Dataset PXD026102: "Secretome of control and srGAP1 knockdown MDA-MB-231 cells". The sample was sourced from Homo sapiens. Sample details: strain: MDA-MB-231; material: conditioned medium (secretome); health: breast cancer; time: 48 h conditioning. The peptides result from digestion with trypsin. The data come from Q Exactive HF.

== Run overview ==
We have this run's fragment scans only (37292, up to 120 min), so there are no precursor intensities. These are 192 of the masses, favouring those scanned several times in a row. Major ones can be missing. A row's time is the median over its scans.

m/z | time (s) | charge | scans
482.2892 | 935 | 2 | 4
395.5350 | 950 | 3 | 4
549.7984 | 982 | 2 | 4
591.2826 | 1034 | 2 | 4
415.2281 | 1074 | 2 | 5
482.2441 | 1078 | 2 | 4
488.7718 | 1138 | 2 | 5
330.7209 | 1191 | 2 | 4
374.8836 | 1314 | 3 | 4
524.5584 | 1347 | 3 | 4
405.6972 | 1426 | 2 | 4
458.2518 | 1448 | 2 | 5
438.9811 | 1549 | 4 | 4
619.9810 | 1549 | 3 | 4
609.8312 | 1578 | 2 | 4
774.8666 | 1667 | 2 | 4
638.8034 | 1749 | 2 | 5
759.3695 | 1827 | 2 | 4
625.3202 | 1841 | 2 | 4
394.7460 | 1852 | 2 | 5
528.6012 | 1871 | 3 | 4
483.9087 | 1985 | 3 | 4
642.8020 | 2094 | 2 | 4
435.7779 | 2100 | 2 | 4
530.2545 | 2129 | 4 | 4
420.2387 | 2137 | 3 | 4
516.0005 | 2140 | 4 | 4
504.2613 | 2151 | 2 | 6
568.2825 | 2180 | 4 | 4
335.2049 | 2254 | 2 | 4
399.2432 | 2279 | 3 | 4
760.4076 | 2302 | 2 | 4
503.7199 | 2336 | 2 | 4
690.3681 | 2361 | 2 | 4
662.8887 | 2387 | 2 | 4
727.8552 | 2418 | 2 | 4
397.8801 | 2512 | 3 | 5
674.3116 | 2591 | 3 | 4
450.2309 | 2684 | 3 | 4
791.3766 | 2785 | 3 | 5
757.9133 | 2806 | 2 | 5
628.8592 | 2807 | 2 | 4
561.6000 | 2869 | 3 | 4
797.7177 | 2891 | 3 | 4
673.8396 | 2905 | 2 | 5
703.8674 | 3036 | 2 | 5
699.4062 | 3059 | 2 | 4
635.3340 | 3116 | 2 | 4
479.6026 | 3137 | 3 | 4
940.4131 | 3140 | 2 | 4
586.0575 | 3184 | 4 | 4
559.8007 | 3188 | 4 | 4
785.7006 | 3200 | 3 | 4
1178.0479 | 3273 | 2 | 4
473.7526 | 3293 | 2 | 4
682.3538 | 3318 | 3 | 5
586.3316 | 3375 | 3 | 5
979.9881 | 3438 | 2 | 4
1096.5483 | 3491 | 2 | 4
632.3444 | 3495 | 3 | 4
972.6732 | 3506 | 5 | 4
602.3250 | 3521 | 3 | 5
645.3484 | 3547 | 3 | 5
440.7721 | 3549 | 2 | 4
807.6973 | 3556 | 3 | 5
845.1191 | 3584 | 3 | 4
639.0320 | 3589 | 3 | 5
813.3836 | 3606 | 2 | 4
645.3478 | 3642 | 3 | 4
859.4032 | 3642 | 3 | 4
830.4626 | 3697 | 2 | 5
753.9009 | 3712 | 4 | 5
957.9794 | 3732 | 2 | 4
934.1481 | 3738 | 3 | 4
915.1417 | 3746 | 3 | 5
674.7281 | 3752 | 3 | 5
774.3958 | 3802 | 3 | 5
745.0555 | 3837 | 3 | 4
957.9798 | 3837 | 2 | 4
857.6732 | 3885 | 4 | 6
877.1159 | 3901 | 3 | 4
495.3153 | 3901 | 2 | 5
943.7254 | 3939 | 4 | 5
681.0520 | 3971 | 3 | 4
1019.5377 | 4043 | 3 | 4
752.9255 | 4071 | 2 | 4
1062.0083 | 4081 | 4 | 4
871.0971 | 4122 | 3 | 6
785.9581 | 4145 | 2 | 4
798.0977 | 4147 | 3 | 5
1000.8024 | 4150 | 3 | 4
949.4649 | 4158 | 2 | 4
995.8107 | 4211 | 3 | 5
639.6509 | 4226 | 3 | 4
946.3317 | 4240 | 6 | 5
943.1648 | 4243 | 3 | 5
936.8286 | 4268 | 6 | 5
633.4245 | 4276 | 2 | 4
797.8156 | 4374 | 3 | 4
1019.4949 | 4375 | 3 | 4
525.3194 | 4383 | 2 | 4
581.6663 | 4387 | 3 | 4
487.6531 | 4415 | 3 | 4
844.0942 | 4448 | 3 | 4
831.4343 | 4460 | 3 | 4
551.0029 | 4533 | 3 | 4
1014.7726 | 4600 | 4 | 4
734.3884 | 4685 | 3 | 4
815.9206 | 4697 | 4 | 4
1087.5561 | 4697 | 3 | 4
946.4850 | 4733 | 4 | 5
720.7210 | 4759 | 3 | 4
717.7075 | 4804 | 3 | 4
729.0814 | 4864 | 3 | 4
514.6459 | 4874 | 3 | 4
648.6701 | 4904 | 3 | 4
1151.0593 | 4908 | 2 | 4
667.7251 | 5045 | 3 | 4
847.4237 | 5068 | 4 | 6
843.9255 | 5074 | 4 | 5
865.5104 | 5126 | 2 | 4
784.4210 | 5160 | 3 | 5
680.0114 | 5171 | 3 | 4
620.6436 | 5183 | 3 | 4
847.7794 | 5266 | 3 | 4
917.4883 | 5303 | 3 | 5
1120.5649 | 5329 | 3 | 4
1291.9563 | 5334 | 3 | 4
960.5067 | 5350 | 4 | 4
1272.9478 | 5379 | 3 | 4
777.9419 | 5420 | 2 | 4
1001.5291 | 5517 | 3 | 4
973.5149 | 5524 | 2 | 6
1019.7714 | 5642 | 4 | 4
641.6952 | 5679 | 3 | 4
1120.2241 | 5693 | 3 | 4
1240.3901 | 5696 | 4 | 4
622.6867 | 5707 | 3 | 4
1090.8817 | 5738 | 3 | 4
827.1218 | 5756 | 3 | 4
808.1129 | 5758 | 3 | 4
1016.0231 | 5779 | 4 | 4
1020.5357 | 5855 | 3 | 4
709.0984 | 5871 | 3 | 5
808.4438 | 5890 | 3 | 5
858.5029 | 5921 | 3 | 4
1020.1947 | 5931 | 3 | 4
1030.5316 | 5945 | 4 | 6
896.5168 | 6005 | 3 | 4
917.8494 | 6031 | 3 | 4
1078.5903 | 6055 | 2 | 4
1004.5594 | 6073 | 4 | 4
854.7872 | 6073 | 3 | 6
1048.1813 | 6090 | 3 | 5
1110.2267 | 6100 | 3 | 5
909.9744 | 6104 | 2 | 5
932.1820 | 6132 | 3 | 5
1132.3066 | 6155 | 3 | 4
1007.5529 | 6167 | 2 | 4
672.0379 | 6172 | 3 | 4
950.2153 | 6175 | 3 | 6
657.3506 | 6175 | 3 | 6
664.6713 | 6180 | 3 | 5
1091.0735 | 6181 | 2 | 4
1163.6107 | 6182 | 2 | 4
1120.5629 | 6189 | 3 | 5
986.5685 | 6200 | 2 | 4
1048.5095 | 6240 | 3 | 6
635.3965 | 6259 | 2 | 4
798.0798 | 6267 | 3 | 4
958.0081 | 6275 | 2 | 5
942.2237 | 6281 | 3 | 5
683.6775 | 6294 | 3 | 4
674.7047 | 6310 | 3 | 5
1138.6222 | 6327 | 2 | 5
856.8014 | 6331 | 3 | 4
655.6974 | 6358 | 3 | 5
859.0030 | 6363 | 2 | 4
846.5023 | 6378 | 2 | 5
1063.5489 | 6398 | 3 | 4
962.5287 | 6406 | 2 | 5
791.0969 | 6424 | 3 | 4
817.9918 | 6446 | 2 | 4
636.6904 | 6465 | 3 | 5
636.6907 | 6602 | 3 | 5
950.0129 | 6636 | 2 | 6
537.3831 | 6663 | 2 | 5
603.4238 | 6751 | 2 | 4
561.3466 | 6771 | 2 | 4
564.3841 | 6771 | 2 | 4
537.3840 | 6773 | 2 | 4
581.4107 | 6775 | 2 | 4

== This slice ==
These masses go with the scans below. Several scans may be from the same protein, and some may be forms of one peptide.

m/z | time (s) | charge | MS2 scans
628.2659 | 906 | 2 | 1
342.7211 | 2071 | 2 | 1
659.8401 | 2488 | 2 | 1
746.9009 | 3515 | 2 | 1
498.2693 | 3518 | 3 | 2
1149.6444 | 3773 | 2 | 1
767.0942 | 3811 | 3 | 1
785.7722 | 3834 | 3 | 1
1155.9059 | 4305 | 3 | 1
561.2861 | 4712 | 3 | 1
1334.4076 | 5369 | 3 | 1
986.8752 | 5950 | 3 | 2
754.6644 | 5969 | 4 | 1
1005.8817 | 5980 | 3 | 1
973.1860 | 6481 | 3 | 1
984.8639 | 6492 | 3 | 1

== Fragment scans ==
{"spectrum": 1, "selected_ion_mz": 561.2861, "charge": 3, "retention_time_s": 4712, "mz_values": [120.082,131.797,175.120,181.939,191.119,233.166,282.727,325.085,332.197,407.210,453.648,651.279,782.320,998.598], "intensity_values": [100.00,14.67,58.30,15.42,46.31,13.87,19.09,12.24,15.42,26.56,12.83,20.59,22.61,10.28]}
Assignments:
m/z 175.120: y1 +R
m/z 407.210: y3 +TM
m/z 651.279: y5 +ED
m/z 782.320: y6 +M
m/z 332.197: b3 +AFL
m/z 191.119: a2
m/z 120.082: F immonium
Assignment: AFLLVQDIMEDTMR, 90%
From: Macrophage colony-stimulating factor 1 (CSF1, P09603)

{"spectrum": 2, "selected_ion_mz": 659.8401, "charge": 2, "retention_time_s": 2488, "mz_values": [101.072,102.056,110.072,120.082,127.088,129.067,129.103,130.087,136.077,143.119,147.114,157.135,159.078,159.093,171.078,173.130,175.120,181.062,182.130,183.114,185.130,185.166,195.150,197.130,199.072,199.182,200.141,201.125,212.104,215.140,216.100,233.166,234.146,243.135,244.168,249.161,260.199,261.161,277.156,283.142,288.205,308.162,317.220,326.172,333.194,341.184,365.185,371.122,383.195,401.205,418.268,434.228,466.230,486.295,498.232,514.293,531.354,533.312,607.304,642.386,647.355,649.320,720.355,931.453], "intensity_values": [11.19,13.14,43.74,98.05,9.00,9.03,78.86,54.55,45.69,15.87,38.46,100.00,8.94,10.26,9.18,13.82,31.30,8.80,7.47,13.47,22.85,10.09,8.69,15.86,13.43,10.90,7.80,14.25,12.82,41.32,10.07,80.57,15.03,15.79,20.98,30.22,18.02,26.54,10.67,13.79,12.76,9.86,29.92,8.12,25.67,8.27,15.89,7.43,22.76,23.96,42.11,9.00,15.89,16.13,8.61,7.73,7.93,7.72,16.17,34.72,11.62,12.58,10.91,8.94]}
Assignments:
m/z 147.114: y1 +K
m/z 333.194: y2 +W
m/z 533.312: y4 +TV
m/z 647.355: y5 +N
m/z 185.130: b2 +AL
m/z 401.205: b4 +ES
m/z 129.103: y1-18
m/z 130.087: y1-17
m/z 383.195: b4-18
m/z 157.135: a2
m/z 102.056: E immonium
m/z 159.093: W immonium
Assignment: ALESGDVNTVWK, 99%
From: Ras GTPase-activating-like protein IQGAP1 (IQGAP1, P46940)

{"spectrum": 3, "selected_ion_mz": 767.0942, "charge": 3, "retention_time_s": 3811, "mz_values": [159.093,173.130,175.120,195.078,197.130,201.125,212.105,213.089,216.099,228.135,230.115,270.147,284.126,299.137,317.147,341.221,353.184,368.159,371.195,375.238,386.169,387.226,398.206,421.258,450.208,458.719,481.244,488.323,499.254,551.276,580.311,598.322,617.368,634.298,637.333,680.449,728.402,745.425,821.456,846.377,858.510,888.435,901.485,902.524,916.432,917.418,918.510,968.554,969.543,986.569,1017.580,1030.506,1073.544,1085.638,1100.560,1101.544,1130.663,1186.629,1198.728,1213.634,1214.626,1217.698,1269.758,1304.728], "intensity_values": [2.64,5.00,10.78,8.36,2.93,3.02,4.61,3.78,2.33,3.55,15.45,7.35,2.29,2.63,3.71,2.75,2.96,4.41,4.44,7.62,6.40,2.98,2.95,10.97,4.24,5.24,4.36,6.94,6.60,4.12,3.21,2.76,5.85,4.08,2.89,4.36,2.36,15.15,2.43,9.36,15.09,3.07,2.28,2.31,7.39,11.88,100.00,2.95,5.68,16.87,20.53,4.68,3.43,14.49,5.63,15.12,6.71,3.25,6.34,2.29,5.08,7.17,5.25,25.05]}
Assignments:
m/z 175.120: y1 +R
m/z 375.238: y3 +SL
m/z 488.323: y4 +L
m/z 617.368: y5 +E
m/z 745.425: y6 +Q
m/z 858.510: y7 +L
m/z 986.569: y8 +Q
m/z 1085.638: y9 +V
m/z 1198.728: y10 +I
m/z 1269.758: y11 +A
m/z 634.298: b5
m/z 846.377: b7 +PN[Deamidated]
m/z 917.418: b8 +A
m/z 1030.506: b9 +I
m/z 1101.544: b10 +A
m/z 551.276: b10^2
m/z 1214.626: b11 +I
m/z 728.402: y6-17
m/z 968.554: y8-18
m/z 969.543: y8-17
m/z 450.208: b8-18^2
m/z 1073.544: a10
m/z 1186.629: a11
m/z 284.126: int. PN[Deamidated]A
m/z 341.221: int. IVQ
m/z 353.184: int. LQE-18
m/z 371.195: int. LQE
m/z 499.254: int. QLQE
Assignment: FRDNTPN[Deamidated]AIAIVQLQELSLR, 95%
From: Macrophage colony-stimulating factor 1 (CSF1, P09603)

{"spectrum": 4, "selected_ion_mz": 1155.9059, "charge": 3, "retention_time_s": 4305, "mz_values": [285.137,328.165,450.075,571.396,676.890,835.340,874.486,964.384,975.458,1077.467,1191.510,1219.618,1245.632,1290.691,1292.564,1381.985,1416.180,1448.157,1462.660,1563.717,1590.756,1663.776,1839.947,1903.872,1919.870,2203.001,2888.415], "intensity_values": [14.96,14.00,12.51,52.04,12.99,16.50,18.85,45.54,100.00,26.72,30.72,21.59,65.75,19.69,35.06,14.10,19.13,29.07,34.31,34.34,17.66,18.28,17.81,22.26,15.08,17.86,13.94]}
Assignments:
m/z 835.340: y6
m/z 964.384: y7 +E
m/z 1077.467: y8 +I
m/z 1191.510: y9 +N
m/z 1292.564: y10 +T
m/z 1462.660: y12 +GL
m/z 1563.717: y13 +T
m/z 2888.415: b27
Assignment: ALESGDVNTVWKQLSSSVTGLTNIEEENC[Carbamidomethyl]QR isolated at M+1, 85%
From: Ras GTPase-activating-like protein IQGAP1 (IQGAP1, P46940)

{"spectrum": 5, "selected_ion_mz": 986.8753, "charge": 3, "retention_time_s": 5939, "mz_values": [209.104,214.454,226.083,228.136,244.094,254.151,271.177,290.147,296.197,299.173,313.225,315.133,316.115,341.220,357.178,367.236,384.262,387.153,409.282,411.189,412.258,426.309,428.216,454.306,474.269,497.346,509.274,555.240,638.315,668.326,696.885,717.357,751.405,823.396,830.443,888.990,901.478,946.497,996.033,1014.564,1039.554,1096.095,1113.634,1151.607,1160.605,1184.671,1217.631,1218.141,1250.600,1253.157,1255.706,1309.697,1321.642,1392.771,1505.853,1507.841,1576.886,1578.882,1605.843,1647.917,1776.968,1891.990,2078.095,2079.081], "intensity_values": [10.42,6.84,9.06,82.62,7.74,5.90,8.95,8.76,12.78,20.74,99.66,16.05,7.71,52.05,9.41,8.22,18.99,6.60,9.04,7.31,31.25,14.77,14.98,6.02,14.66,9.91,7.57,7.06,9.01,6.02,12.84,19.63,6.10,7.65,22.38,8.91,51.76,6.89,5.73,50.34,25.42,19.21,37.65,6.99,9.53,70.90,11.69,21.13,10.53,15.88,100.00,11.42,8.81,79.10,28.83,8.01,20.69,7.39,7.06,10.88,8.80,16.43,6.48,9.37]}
Assignments:
m/z 290.147: y2 +DR
m/z 474.269: y4 +AI
m/z 717.357: y6 +NE
m/z 830.443: y7 +I
m/z 901.478: y8 +A
m/z 1014.564: y9 +I
m/z 1113.634: y10 +V
m/z 1184.671: y11 +A
m/z 1255.706: y12 +A
m/z 1392.771: y13 +H
m/z 696.885: y13^2
m/z 1505.853: y14 +L
m/z 1576.886: y15 +A
m/z 1647.917: y16 +A
m/z 1776.968: y17 +E
m/z 888.990: y17^2
m/z 1891.990: y18 +D
m/z 946.497: y18^2
m/z 996.033: y19^2 +V
m/z 2078.095: y20 +S
m/z 1039.554: y20^2
m/z 1096.095: y21^2 +L
m/z 1160.605: y22^2 +E
m/z 1217.631: y23^2 +N
m/z 1253.157: y24^2 +A
m/z 1309.697: y25^2 +L
m/z 228.136: b3 +IGG
m/z 341.220: b4 +I
m/z 454.306: b5 +L
m/z 1151.607: y22-18^2
m/z 751.405: b8-17
m/z 313.225: a4
m/z 426.309: a5
m/z 209.104: int. HA
m/z 226.083: int. NE-18
m/z 244.094: int. NE
m/z 299.173: int. LAN
m/z 315.133: int. ANE
m/z 316.115: int. DEA
m/z 357.178: int. NEL
m/z 387.153: int. DEAA
m/z 412.258: int. ILAN
m/z 428.216: int. LANE
m/z 1218.141: y23^2 iso1
Assignment: IGGILANELSVDEAALHAAVIAINEAIDR, 99%
From: Ras GTPase-activating-like protein IQGAP1 (IQGAP1, P46940)

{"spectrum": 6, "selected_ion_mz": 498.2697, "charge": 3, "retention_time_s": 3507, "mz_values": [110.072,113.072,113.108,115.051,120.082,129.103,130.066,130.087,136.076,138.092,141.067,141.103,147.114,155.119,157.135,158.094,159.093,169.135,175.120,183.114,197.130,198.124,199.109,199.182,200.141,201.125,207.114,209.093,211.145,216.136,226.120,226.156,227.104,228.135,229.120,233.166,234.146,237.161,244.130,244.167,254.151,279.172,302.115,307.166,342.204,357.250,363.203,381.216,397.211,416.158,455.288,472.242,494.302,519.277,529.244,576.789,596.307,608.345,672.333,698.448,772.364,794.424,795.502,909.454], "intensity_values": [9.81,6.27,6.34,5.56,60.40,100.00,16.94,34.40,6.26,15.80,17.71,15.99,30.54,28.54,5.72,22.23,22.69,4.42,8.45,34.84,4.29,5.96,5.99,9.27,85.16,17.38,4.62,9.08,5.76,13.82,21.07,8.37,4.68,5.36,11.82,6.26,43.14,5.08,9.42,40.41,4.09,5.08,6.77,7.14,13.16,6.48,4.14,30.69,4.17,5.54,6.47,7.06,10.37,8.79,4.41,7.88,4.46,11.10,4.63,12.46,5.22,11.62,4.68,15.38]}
Assignments:
m/z 147.114: y1 +K
m/z 234.146: y2 +S
m/z 381.216: y3 +F
m/z 494.302: y4 +I
m/z 608.345: y5 +N
m/z 794.424: y6 +W
m/z 909.454: y7 +D
m/z 519.277: y8^2 +K
m/z 576.789: y9^2 +D
m/z 228.135: b2 +NL
m/z 129.103: y1-18
m/z 130.087: y1-17
m/z 216.136: y2-18
m/z 363.203: y3-18
m/z 200.141: a2
m/z 201.125: int. LD-28
m/z 229.120: int. LD
m/z 244.130: int. DK
m/z 302.115: int. DW
m/z 342.204: int. LLD
m/z 416.158: int. DWN
m/z 472.242: int. LDKD
m/z 529.244: int. DWNI
m/z 120.082: F immonium
m/z 159.093: W immonium
Assignment: NLLDKDWNIFSK, 99%
From: Macrophage colony-stimulating factor 1 (CSF1, P09603)

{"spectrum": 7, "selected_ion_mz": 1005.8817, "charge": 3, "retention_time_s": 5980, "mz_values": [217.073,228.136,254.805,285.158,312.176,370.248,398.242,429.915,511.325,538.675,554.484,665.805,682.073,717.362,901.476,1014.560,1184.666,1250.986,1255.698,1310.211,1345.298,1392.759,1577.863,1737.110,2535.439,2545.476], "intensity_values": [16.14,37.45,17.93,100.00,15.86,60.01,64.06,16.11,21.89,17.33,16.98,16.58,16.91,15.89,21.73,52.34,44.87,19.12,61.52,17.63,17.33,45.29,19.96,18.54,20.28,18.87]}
Assignments:
m/z 717.362: y6
m/z 901.476: y8 +AI
m/z 1014.560: y9 +I
m/z 1184.666: y11 +AV
m/z 1255.698: y12 +A
m/z 1392.759: y13 +H
m/z 228.136: b2 +[Carbamidomethyl]-IG
m/z 285.158: b3 +G
m/z 398.242: b4 +I
m/z 511.325: b5 +L
m/z 370.248: a4
Assignment: [Carbamidomethyl]-IGGILANELSVDEAALHAAVIAINEAIDR, 40%
From: Ras GTPase-activating-like protein IQGAP1 (IQGAP1, P46940), if the peptide is right

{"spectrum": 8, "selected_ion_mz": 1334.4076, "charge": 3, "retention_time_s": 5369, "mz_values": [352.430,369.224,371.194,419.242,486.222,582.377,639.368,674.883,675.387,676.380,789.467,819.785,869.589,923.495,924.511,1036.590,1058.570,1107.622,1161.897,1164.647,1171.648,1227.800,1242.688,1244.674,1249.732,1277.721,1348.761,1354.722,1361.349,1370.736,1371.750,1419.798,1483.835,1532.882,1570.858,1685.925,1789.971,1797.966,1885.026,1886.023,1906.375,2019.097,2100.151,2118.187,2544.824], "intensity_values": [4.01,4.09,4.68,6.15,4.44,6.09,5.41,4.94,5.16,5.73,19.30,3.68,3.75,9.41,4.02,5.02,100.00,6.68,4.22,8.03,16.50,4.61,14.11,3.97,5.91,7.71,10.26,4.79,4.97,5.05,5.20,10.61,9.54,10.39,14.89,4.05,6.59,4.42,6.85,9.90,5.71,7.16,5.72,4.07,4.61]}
Assignments:
m/z 419.242: y3 +FPR
m/z 676.380: y6 +SGL
m/z 789.467: y7 +L
m/z 1058.570: y10 +PGD
m/z 1171.648: y11 +L
m/z 1242.688: y12 +A
m/z 1370.736: y13 +Q
m/z 1483.835: y14 +L
m/z 1570.858: y15 +S
m/z 1797.966: y17 +NL
m/z 1885.026: y18 +S
m/z 582.377: b5
m/z 923.495: b8 +PED
m/z 1036.590: b9 +L
m/z 1107.622: b10 +A
m/z 1164.647: b11 +G
m/z 1277.721: b12 +L
m/z 639.368: b12^2
m/z 1348.761: b13 +A
m/z 674.883: b13^2
m/z 1419.798: b14 +A
m/z 1532.882: b15 +L
m/z 1789.971: b17 +QE
m/z 1886.023: b18-17
m/z 2100.151: b20-17
m/z 1371.750: b26-17^2
m/z 1249.732: a12
m/z 371.194: int. LQE
m/z 486.222: int. QELD
m/z 675.387: b13^2 iso1
Assignment: IAQLRPEDLAGLAALQELDVSNLSLQALPGDLSGLFPR, 99%
From: Vasorin (VASN, Q6EMK4)

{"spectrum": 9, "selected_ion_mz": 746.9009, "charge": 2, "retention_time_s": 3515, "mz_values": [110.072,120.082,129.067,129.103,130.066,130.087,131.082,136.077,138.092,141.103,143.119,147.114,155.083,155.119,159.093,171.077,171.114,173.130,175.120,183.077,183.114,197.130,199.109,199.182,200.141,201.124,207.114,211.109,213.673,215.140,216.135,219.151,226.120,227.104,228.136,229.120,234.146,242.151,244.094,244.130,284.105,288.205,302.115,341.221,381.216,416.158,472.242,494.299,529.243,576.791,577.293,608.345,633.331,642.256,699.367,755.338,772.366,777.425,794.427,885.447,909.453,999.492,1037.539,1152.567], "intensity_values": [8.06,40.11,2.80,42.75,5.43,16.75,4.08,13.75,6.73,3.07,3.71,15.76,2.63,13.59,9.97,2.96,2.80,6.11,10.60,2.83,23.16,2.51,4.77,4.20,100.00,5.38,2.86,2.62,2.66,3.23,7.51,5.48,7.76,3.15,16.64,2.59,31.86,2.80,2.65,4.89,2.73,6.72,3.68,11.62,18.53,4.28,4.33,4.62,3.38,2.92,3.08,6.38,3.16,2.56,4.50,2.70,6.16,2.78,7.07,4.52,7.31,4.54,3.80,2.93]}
The same neutral mass as scan 6, at another charge and at about the same time. Shared peaks include that scan's y1, y2, y3, y4, y5, y6, y7 and y9^2.
Assignments:
m/z 147.114: y1 +K
m/z 234.146: y2 +S
m/z 381.216: y3 +F
m/z 494.299: y4 +I
m/z 608.345: y5 +N
m/z 794.427: y6 +W
m/z 909.453: y7 +D
m/z 1037.539: y8 +K
m/z 1152.567: y9 +D
m/z 576.791: y9^2
m/z 633.331: y10^2 +L
m/z 228.136: b2 +NL
m/z 341.221: b3 +L
m/z 699.367: b6 +DKD
m/z 885.447: b7 +W
m/z 999.492: b8 +N
m/z 129.103: y1-18
m/z 130.087: y1-17
m/z 216.135: y2-18
m/z 211.109: b2-17
m/z 200.141: a2
m/z 201.124: int. LD-28
m/z 229.120: int. LD
m/z 244.130: int. DK
m/z 302.115: int. DW
m/z 416.158: int. DWN
m/z 472.242: int. LDKD
m/z 529.243: int. DWNI
m/z 120.082: F immonium
m/z 159.093: W immonium
m/z 577.293: y9^2 iso1
Assignment: NLLDKDWNIFSK, 99%
From: Macrophage colony-stimulating factor 1 (CSF1, P09603)

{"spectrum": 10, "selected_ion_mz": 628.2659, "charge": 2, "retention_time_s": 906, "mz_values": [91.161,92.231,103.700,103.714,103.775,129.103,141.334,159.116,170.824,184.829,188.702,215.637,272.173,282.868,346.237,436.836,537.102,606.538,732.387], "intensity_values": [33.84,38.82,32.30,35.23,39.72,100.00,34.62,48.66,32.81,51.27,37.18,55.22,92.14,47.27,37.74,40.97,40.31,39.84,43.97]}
Assignments:
m/z 129.103: y1-18
Assignment: KEEDASSC[Carbamidomethyl]SDK, 60%
From: Zinc finger and BTB domain-containing protein 18 (ZBTB18, Q99592), if the peptide is right

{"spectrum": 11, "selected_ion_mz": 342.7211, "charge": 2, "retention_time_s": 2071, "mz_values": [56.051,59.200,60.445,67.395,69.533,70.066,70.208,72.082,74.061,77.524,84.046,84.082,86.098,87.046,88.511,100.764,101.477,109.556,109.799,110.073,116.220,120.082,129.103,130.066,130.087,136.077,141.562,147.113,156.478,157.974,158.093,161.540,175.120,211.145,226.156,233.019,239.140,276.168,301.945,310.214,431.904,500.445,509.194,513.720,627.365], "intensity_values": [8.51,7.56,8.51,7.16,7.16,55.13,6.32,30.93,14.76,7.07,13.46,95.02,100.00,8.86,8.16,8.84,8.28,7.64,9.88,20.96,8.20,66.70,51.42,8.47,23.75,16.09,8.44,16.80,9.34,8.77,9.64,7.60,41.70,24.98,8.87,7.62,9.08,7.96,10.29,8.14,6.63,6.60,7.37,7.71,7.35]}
Assignments: nothing assigned
Assignment: no confident match

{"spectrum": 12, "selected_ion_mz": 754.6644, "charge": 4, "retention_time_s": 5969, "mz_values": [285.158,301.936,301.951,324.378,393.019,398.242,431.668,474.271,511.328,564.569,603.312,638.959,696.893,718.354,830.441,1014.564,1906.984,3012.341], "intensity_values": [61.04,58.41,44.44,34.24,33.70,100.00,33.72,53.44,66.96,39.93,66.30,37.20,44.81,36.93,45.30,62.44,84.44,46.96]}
Assignments:
m/z 474.271: y4
m/z 603.312: y5 +E
m/z 830.441: y7 +IN
m/z 1014.564: y9 +IA
m/z 696.893: y13^2
m/z 285.158: b3 +[Carbamidomethyl]-IGG
m/z 398.242: b4 +I
m/z 511.328: b5 +L
Assignment: [Carbamidomethyl]-IGGILANELSVDEAALHAAVIAINEAIDR, 40%
From: Ras GTPase-activating-like protein IQGAP1 (IQGAP1, P46940), if the peptide is right

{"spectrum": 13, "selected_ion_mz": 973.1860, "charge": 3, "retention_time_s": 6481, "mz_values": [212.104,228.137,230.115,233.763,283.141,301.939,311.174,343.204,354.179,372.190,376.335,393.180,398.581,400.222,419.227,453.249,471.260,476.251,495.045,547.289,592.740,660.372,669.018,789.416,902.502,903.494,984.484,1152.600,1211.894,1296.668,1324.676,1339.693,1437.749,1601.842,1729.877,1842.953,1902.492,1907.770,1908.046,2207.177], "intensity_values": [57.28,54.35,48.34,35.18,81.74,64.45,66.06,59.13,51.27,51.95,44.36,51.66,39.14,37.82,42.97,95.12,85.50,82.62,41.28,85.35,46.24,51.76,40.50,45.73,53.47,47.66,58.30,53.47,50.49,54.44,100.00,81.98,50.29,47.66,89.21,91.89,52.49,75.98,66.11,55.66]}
Assignments:
m/z 419.227: y4
m/z 476.251: y5 +G
m/z 547.289: y6 +A
m/z 660.372: y7 +L
m/z 789.416: y8 +E
m/z 902.502: y9 +L
m/z 1152.600: y11 +E[Cation:Na]V
m/z 1324.676: y13 +TA
m/z 1729.877: y16 +EYL
m/z 1842.953: y17 +L
m/z 228.137: b3 +VGA
m/z 400.222: b5 +TA
m/z 471.260: b6 +A
m/z 230.115: y5-17^2
m/z 311.174: b4-18
m/z 453.249: b6-18
m/z 393.180: int. YSAA
Assignment: VGATAAVYSAAILEYLTAEVLELAGNASK, carrying a sodium ion in place of a proton (+21.982 Da) at an undetermined site, 90%
From: Histone H2A.Z (H2AZ1, P0C0S5) (or a close relative)

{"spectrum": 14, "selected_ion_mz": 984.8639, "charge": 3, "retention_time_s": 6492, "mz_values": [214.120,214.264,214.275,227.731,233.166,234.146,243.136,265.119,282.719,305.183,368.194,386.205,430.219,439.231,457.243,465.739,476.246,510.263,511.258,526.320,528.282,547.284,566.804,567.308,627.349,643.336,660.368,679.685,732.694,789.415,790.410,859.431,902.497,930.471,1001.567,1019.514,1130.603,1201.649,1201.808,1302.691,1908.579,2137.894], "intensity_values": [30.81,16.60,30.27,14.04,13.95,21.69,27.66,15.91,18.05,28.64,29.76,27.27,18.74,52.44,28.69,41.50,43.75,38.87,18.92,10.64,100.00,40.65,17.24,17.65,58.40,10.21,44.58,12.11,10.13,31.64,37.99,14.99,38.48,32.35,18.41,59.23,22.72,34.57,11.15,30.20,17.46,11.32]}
Relative to scan 13, this peptide measures about 35.03 Da heavier. Recurring here: that scan's y5, y6, y7, y8 and y9.
Assignments:
m/z 234.146: y2 +SK
m/z 305.183: y3 +A
m/z 476.246: y5 +GN
m/z 547.284: y6 +A
m/z 660.368: y7 +L
m/z 789.415: y8 +E
m/z 902.497: y9 +L
m/z 1001.567: y10 +V
m/z 1130.603: y11 +E
m/z 1201.649: y12 +A
m/z 1302.691: y13 +T
m/z 214.120: b2 +[Carbamidomethyl]-VG
m/z 386.205: b4 +AT
m/z 457.243: b5 +A
m/z 528.282: b6 +A
m/z 627.349: b7 +V
m/z 790.410: b8 +Y
m/z 1019.514: b11 +SAA
m/z 643.336: y7-17
m/z 368.194: b4-18
m/z 439.231: b5-18
m/z 510.263: b6-18
m/z 859.431: b9-18
m/z 930.471: b10-18
m/z 243.136: int. LE
Assignment: [Carbamidomethyl]-VGATAAVYSAAILEYLTAEVLELAGNASK, 70%
From: Histone H2A.Z (H2AZ1, P0C0S5) (or a close relative), if the peptide is right

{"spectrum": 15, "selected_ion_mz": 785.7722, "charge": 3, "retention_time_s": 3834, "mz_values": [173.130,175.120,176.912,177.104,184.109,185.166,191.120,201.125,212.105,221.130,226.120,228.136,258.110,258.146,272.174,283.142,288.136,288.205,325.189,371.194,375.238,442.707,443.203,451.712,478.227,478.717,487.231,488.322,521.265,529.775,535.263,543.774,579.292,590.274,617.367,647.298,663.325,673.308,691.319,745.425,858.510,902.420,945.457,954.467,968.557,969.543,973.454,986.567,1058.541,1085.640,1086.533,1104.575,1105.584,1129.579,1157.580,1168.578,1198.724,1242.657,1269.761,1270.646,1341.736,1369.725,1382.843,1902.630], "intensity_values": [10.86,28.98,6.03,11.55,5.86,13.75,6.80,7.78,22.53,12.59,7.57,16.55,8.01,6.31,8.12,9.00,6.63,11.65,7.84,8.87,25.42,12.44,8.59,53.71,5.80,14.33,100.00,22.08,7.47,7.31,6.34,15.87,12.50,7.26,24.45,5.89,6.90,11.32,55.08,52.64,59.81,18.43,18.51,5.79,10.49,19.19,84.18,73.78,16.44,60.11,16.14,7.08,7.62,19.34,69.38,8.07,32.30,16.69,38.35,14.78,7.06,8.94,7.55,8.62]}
Assignments:
m/z 175.120: y1 +R
m/z 288.205: y2 +L
m/z 375.238: y3 +S
m/z 488.322: y4 +L
m/z 617.367: y5 +E
m/z 745.425: y6 +Q
m/z 858.510: y7 +L
m/z 986.567: y8 +Q
m/z 1085.640: y9 +V
m/z 1198.724: y10 +I
m/z 1269.761: y11 +A
m/z 1382.843: y12 +I
m/z 590.274: b4
m/z 691.319: b5 +T
m/z 902.420: b7 +PN
m/z 451.712: b7^2
m/z 973.454: b8 +A
m/z 487.231: b8^2
m/z 1086.533: b9 +I
m/z 543.774: b9^2
m/z 1157.580: b10 +A
m/z 579.292: b10^2
m/z 1369.725: b12 +IV
m/z 968.557: y8-18
m/z 969.543: y8-17
m/z 673.308: b5-18
m/z 442.707: b7-18^2
m/z 443.203: b7-17^2
m/z 478.227: b8-18^2
m/z 478.717: b8-17^2
m/z 535.263: b9-17^2
m/z 177.104: a1
m/z 663.325: a5
m/z 945.457: a8
m/z 1058.541: a9
m/z 1129.579: a10
m/z 1341.736: a12
m/z 173.130: int. LS-28
m/z 184.109: int. PN-28
m/z 201.125: int. LS
m/z 212.105: int. PN
m/z 228.136: int. VQ
m/z 258.110: int. QE
m/z 283.142: int. PNA
m/z 371.194: int. LQE
Assignment: [Carbamidomethyl]-FRDNTPNAIAIVQLQELSLR, 50% or FRD[Carbamidomethyl]NTPNAIAIVQLQELSLR, 20%
These differ only in where the modification sits.
From: Macrophage colony-stimulating factor 1 (CSF1, P09603), if the peptide is right

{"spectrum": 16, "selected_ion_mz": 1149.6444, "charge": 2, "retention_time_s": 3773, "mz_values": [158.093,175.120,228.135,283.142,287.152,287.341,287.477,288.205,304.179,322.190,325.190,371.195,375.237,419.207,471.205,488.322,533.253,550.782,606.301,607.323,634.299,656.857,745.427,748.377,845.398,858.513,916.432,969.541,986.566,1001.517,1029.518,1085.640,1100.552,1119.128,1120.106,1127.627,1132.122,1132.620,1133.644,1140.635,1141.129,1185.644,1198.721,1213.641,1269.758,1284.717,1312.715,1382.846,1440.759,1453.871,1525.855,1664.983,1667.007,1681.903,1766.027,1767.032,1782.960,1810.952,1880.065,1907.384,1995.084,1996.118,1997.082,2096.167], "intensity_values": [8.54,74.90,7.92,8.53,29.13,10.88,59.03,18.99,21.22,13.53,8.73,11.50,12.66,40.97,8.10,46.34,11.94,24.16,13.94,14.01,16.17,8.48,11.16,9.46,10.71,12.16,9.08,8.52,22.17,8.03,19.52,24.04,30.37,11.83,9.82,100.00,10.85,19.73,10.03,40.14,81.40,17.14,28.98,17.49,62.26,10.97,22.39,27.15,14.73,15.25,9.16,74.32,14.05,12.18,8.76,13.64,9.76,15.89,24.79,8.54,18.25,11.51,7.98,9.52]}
Compared with scan 3, this peptide measures about 0.99 Da lighter. The peaks in common include scan 3's y3, y4, y6, y7, y8, y9, y10 and y11. Moved by the same mass, divided by the ion's charge: scan 3's b7 to 845.398, b8 to 916.432, b9 to 1029.518, b10 to 1100.552, b10^2 to 550.782.
Assignments:
m/z 175.120: y1 +R
m/z 288.205: y2 +L
m/z 375.237: y3 +S
m/z 488.322: y4 +L
m/z 745.427: y6 +QE
m/z 858.513: y7 +L
m/z 986.566: y8 +Q
m/z 1085.640: y9 +V
m/z 1198.721: y10 +I
m/z 1269.758: y11 +A
m/z 1382.846: y12 +I
m/z 1453.871: y13 +A
m/z 1664.983: y15 +PN
m/z 1766.027: y16 +T
m/z 1880.065: y17 +N
m/z 1995.084: y18 +D
m/z 304.179: b2 +FR
m/z 419.207: b3 +D
m/z 533.253: b4 +N
m/z 634.299: b5 +T
m/z 845.398: b7 +PN
m/z 916.432: b8 +A
m/z 1029.518: b9 +I
m/z 1100.552: b10 +A
m/z 550.782: b10^2
m/z 1213.641: b11 +I
m/z 607.323: b11^2
m/z 1312.715: b12 +V
m/z 656.857: b12^2
m/z 1440.759: b13 +Q
m/z 1681.903: b15 +LQ
m/z 1810.952: b16 +E
m/z 158.093: y1-17
m/z 969.541: y8-17
m/z 287.152: b2-17
m/z 606.301: a5
m/z 1001.517: a9
m/z 1185.644: a11
m/z 1284.717: a12
m/z 1782.960: a16
m/z 1140.635: precursor-18^2
m/z 1141.129: precursor-17^2
m/z 228.135: int. VQ
m/z 283.142: int. PNA
m/z 371.195: int. LQE
m/z 1767.032: y16 iso1
Assignment: FRDNTPNAIAIVQLQELSLR, 99%
From: Macrophage colony-stimulating factor 1 (CSF1, P09603)

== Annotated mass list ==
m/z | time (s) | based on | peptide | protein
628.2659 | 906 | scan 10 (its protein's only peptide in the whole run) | KEEDASSC[Carbamidomethyl]SDK (uncertain) | ZBTB18, if the peptide is right (rests on one peptide)
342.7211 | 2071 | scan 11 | unknown | -
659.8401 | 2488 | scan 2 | ALESGDVNTVWK | IQGAP1
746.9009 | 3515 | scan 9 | NLLDKDWNIFSK | CSF1
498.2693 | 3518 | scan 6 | NLLDKDWNIFSK | CSF1
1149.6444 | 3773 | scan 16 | FRDNTPNAIAIVQLQELSLR | CSF1
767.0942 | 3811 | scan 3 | FRDNTPN[Deamidated]AIAIVQLQELSLR | CSF1
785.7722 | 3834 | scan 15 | [Carbamidomethyl]-FRDNTPNAIAIVQLQELSLR (only a guess) | CSF1, if the peptide is right
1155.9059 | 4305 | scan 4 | ALESGDVNTVWKQLSSSVTGLTNIEEENC[Carbamidomethyl]QR isolated at M+1 | IQGAP1
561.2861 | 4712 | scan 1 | AFLLVQDIMEDTMR | CSF1
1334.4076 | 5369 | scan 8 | IAQLRPEDLAGLAALQELDVSNLSLQALPGDLSGLFPR | VASN
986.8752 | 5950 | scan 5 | IGGILANELSVDEAALHAAVIAINEAIDR | IQGAP1
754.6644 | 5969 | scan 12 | [Carbamidomethyl]-IGGILANELSVDEAALHAAVIAINEAIDR (only a guess) | IQGAP1, if the peptide is right
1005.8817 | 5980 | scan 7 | [Carbamidomethyl]-IGGILANELSVDEAALHAAVIAINEAIDR (only a guess) | IQGAP1, if the peptide is right
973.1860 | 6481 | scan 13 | VGATAAVYSAAILEYLTAEVLELAGNASK and a sodium ion in place of a proton (+21.982 Da), position not fixed by the fragments | H2AZ1 (or a close relative)
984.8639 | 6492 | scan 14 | [Carbamidomethyl]-VGATAAVYSAAILEYLTAEVLELAGNASK (uncertain) | H2AZ1 (or a close relative), if the peptide is right

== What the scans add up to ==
- Scans 1, 3, 6, 9 and 16: 3 peptides of Macrophage colony-stimulating factor 1 (CSF1, P09603). These scans cover residues 85-118 and 158-169 of its 554 residues. Scan 15 may belong here too.
- Scans 2, 4 and 5: 3 peptides of Ras GTPase-activating-like protein IQGAP1 (IQGAP1, P46940). These scans cover residues 202-230 and 466-496 of its 1657 residues. Scans 7 and 12 may belong here too.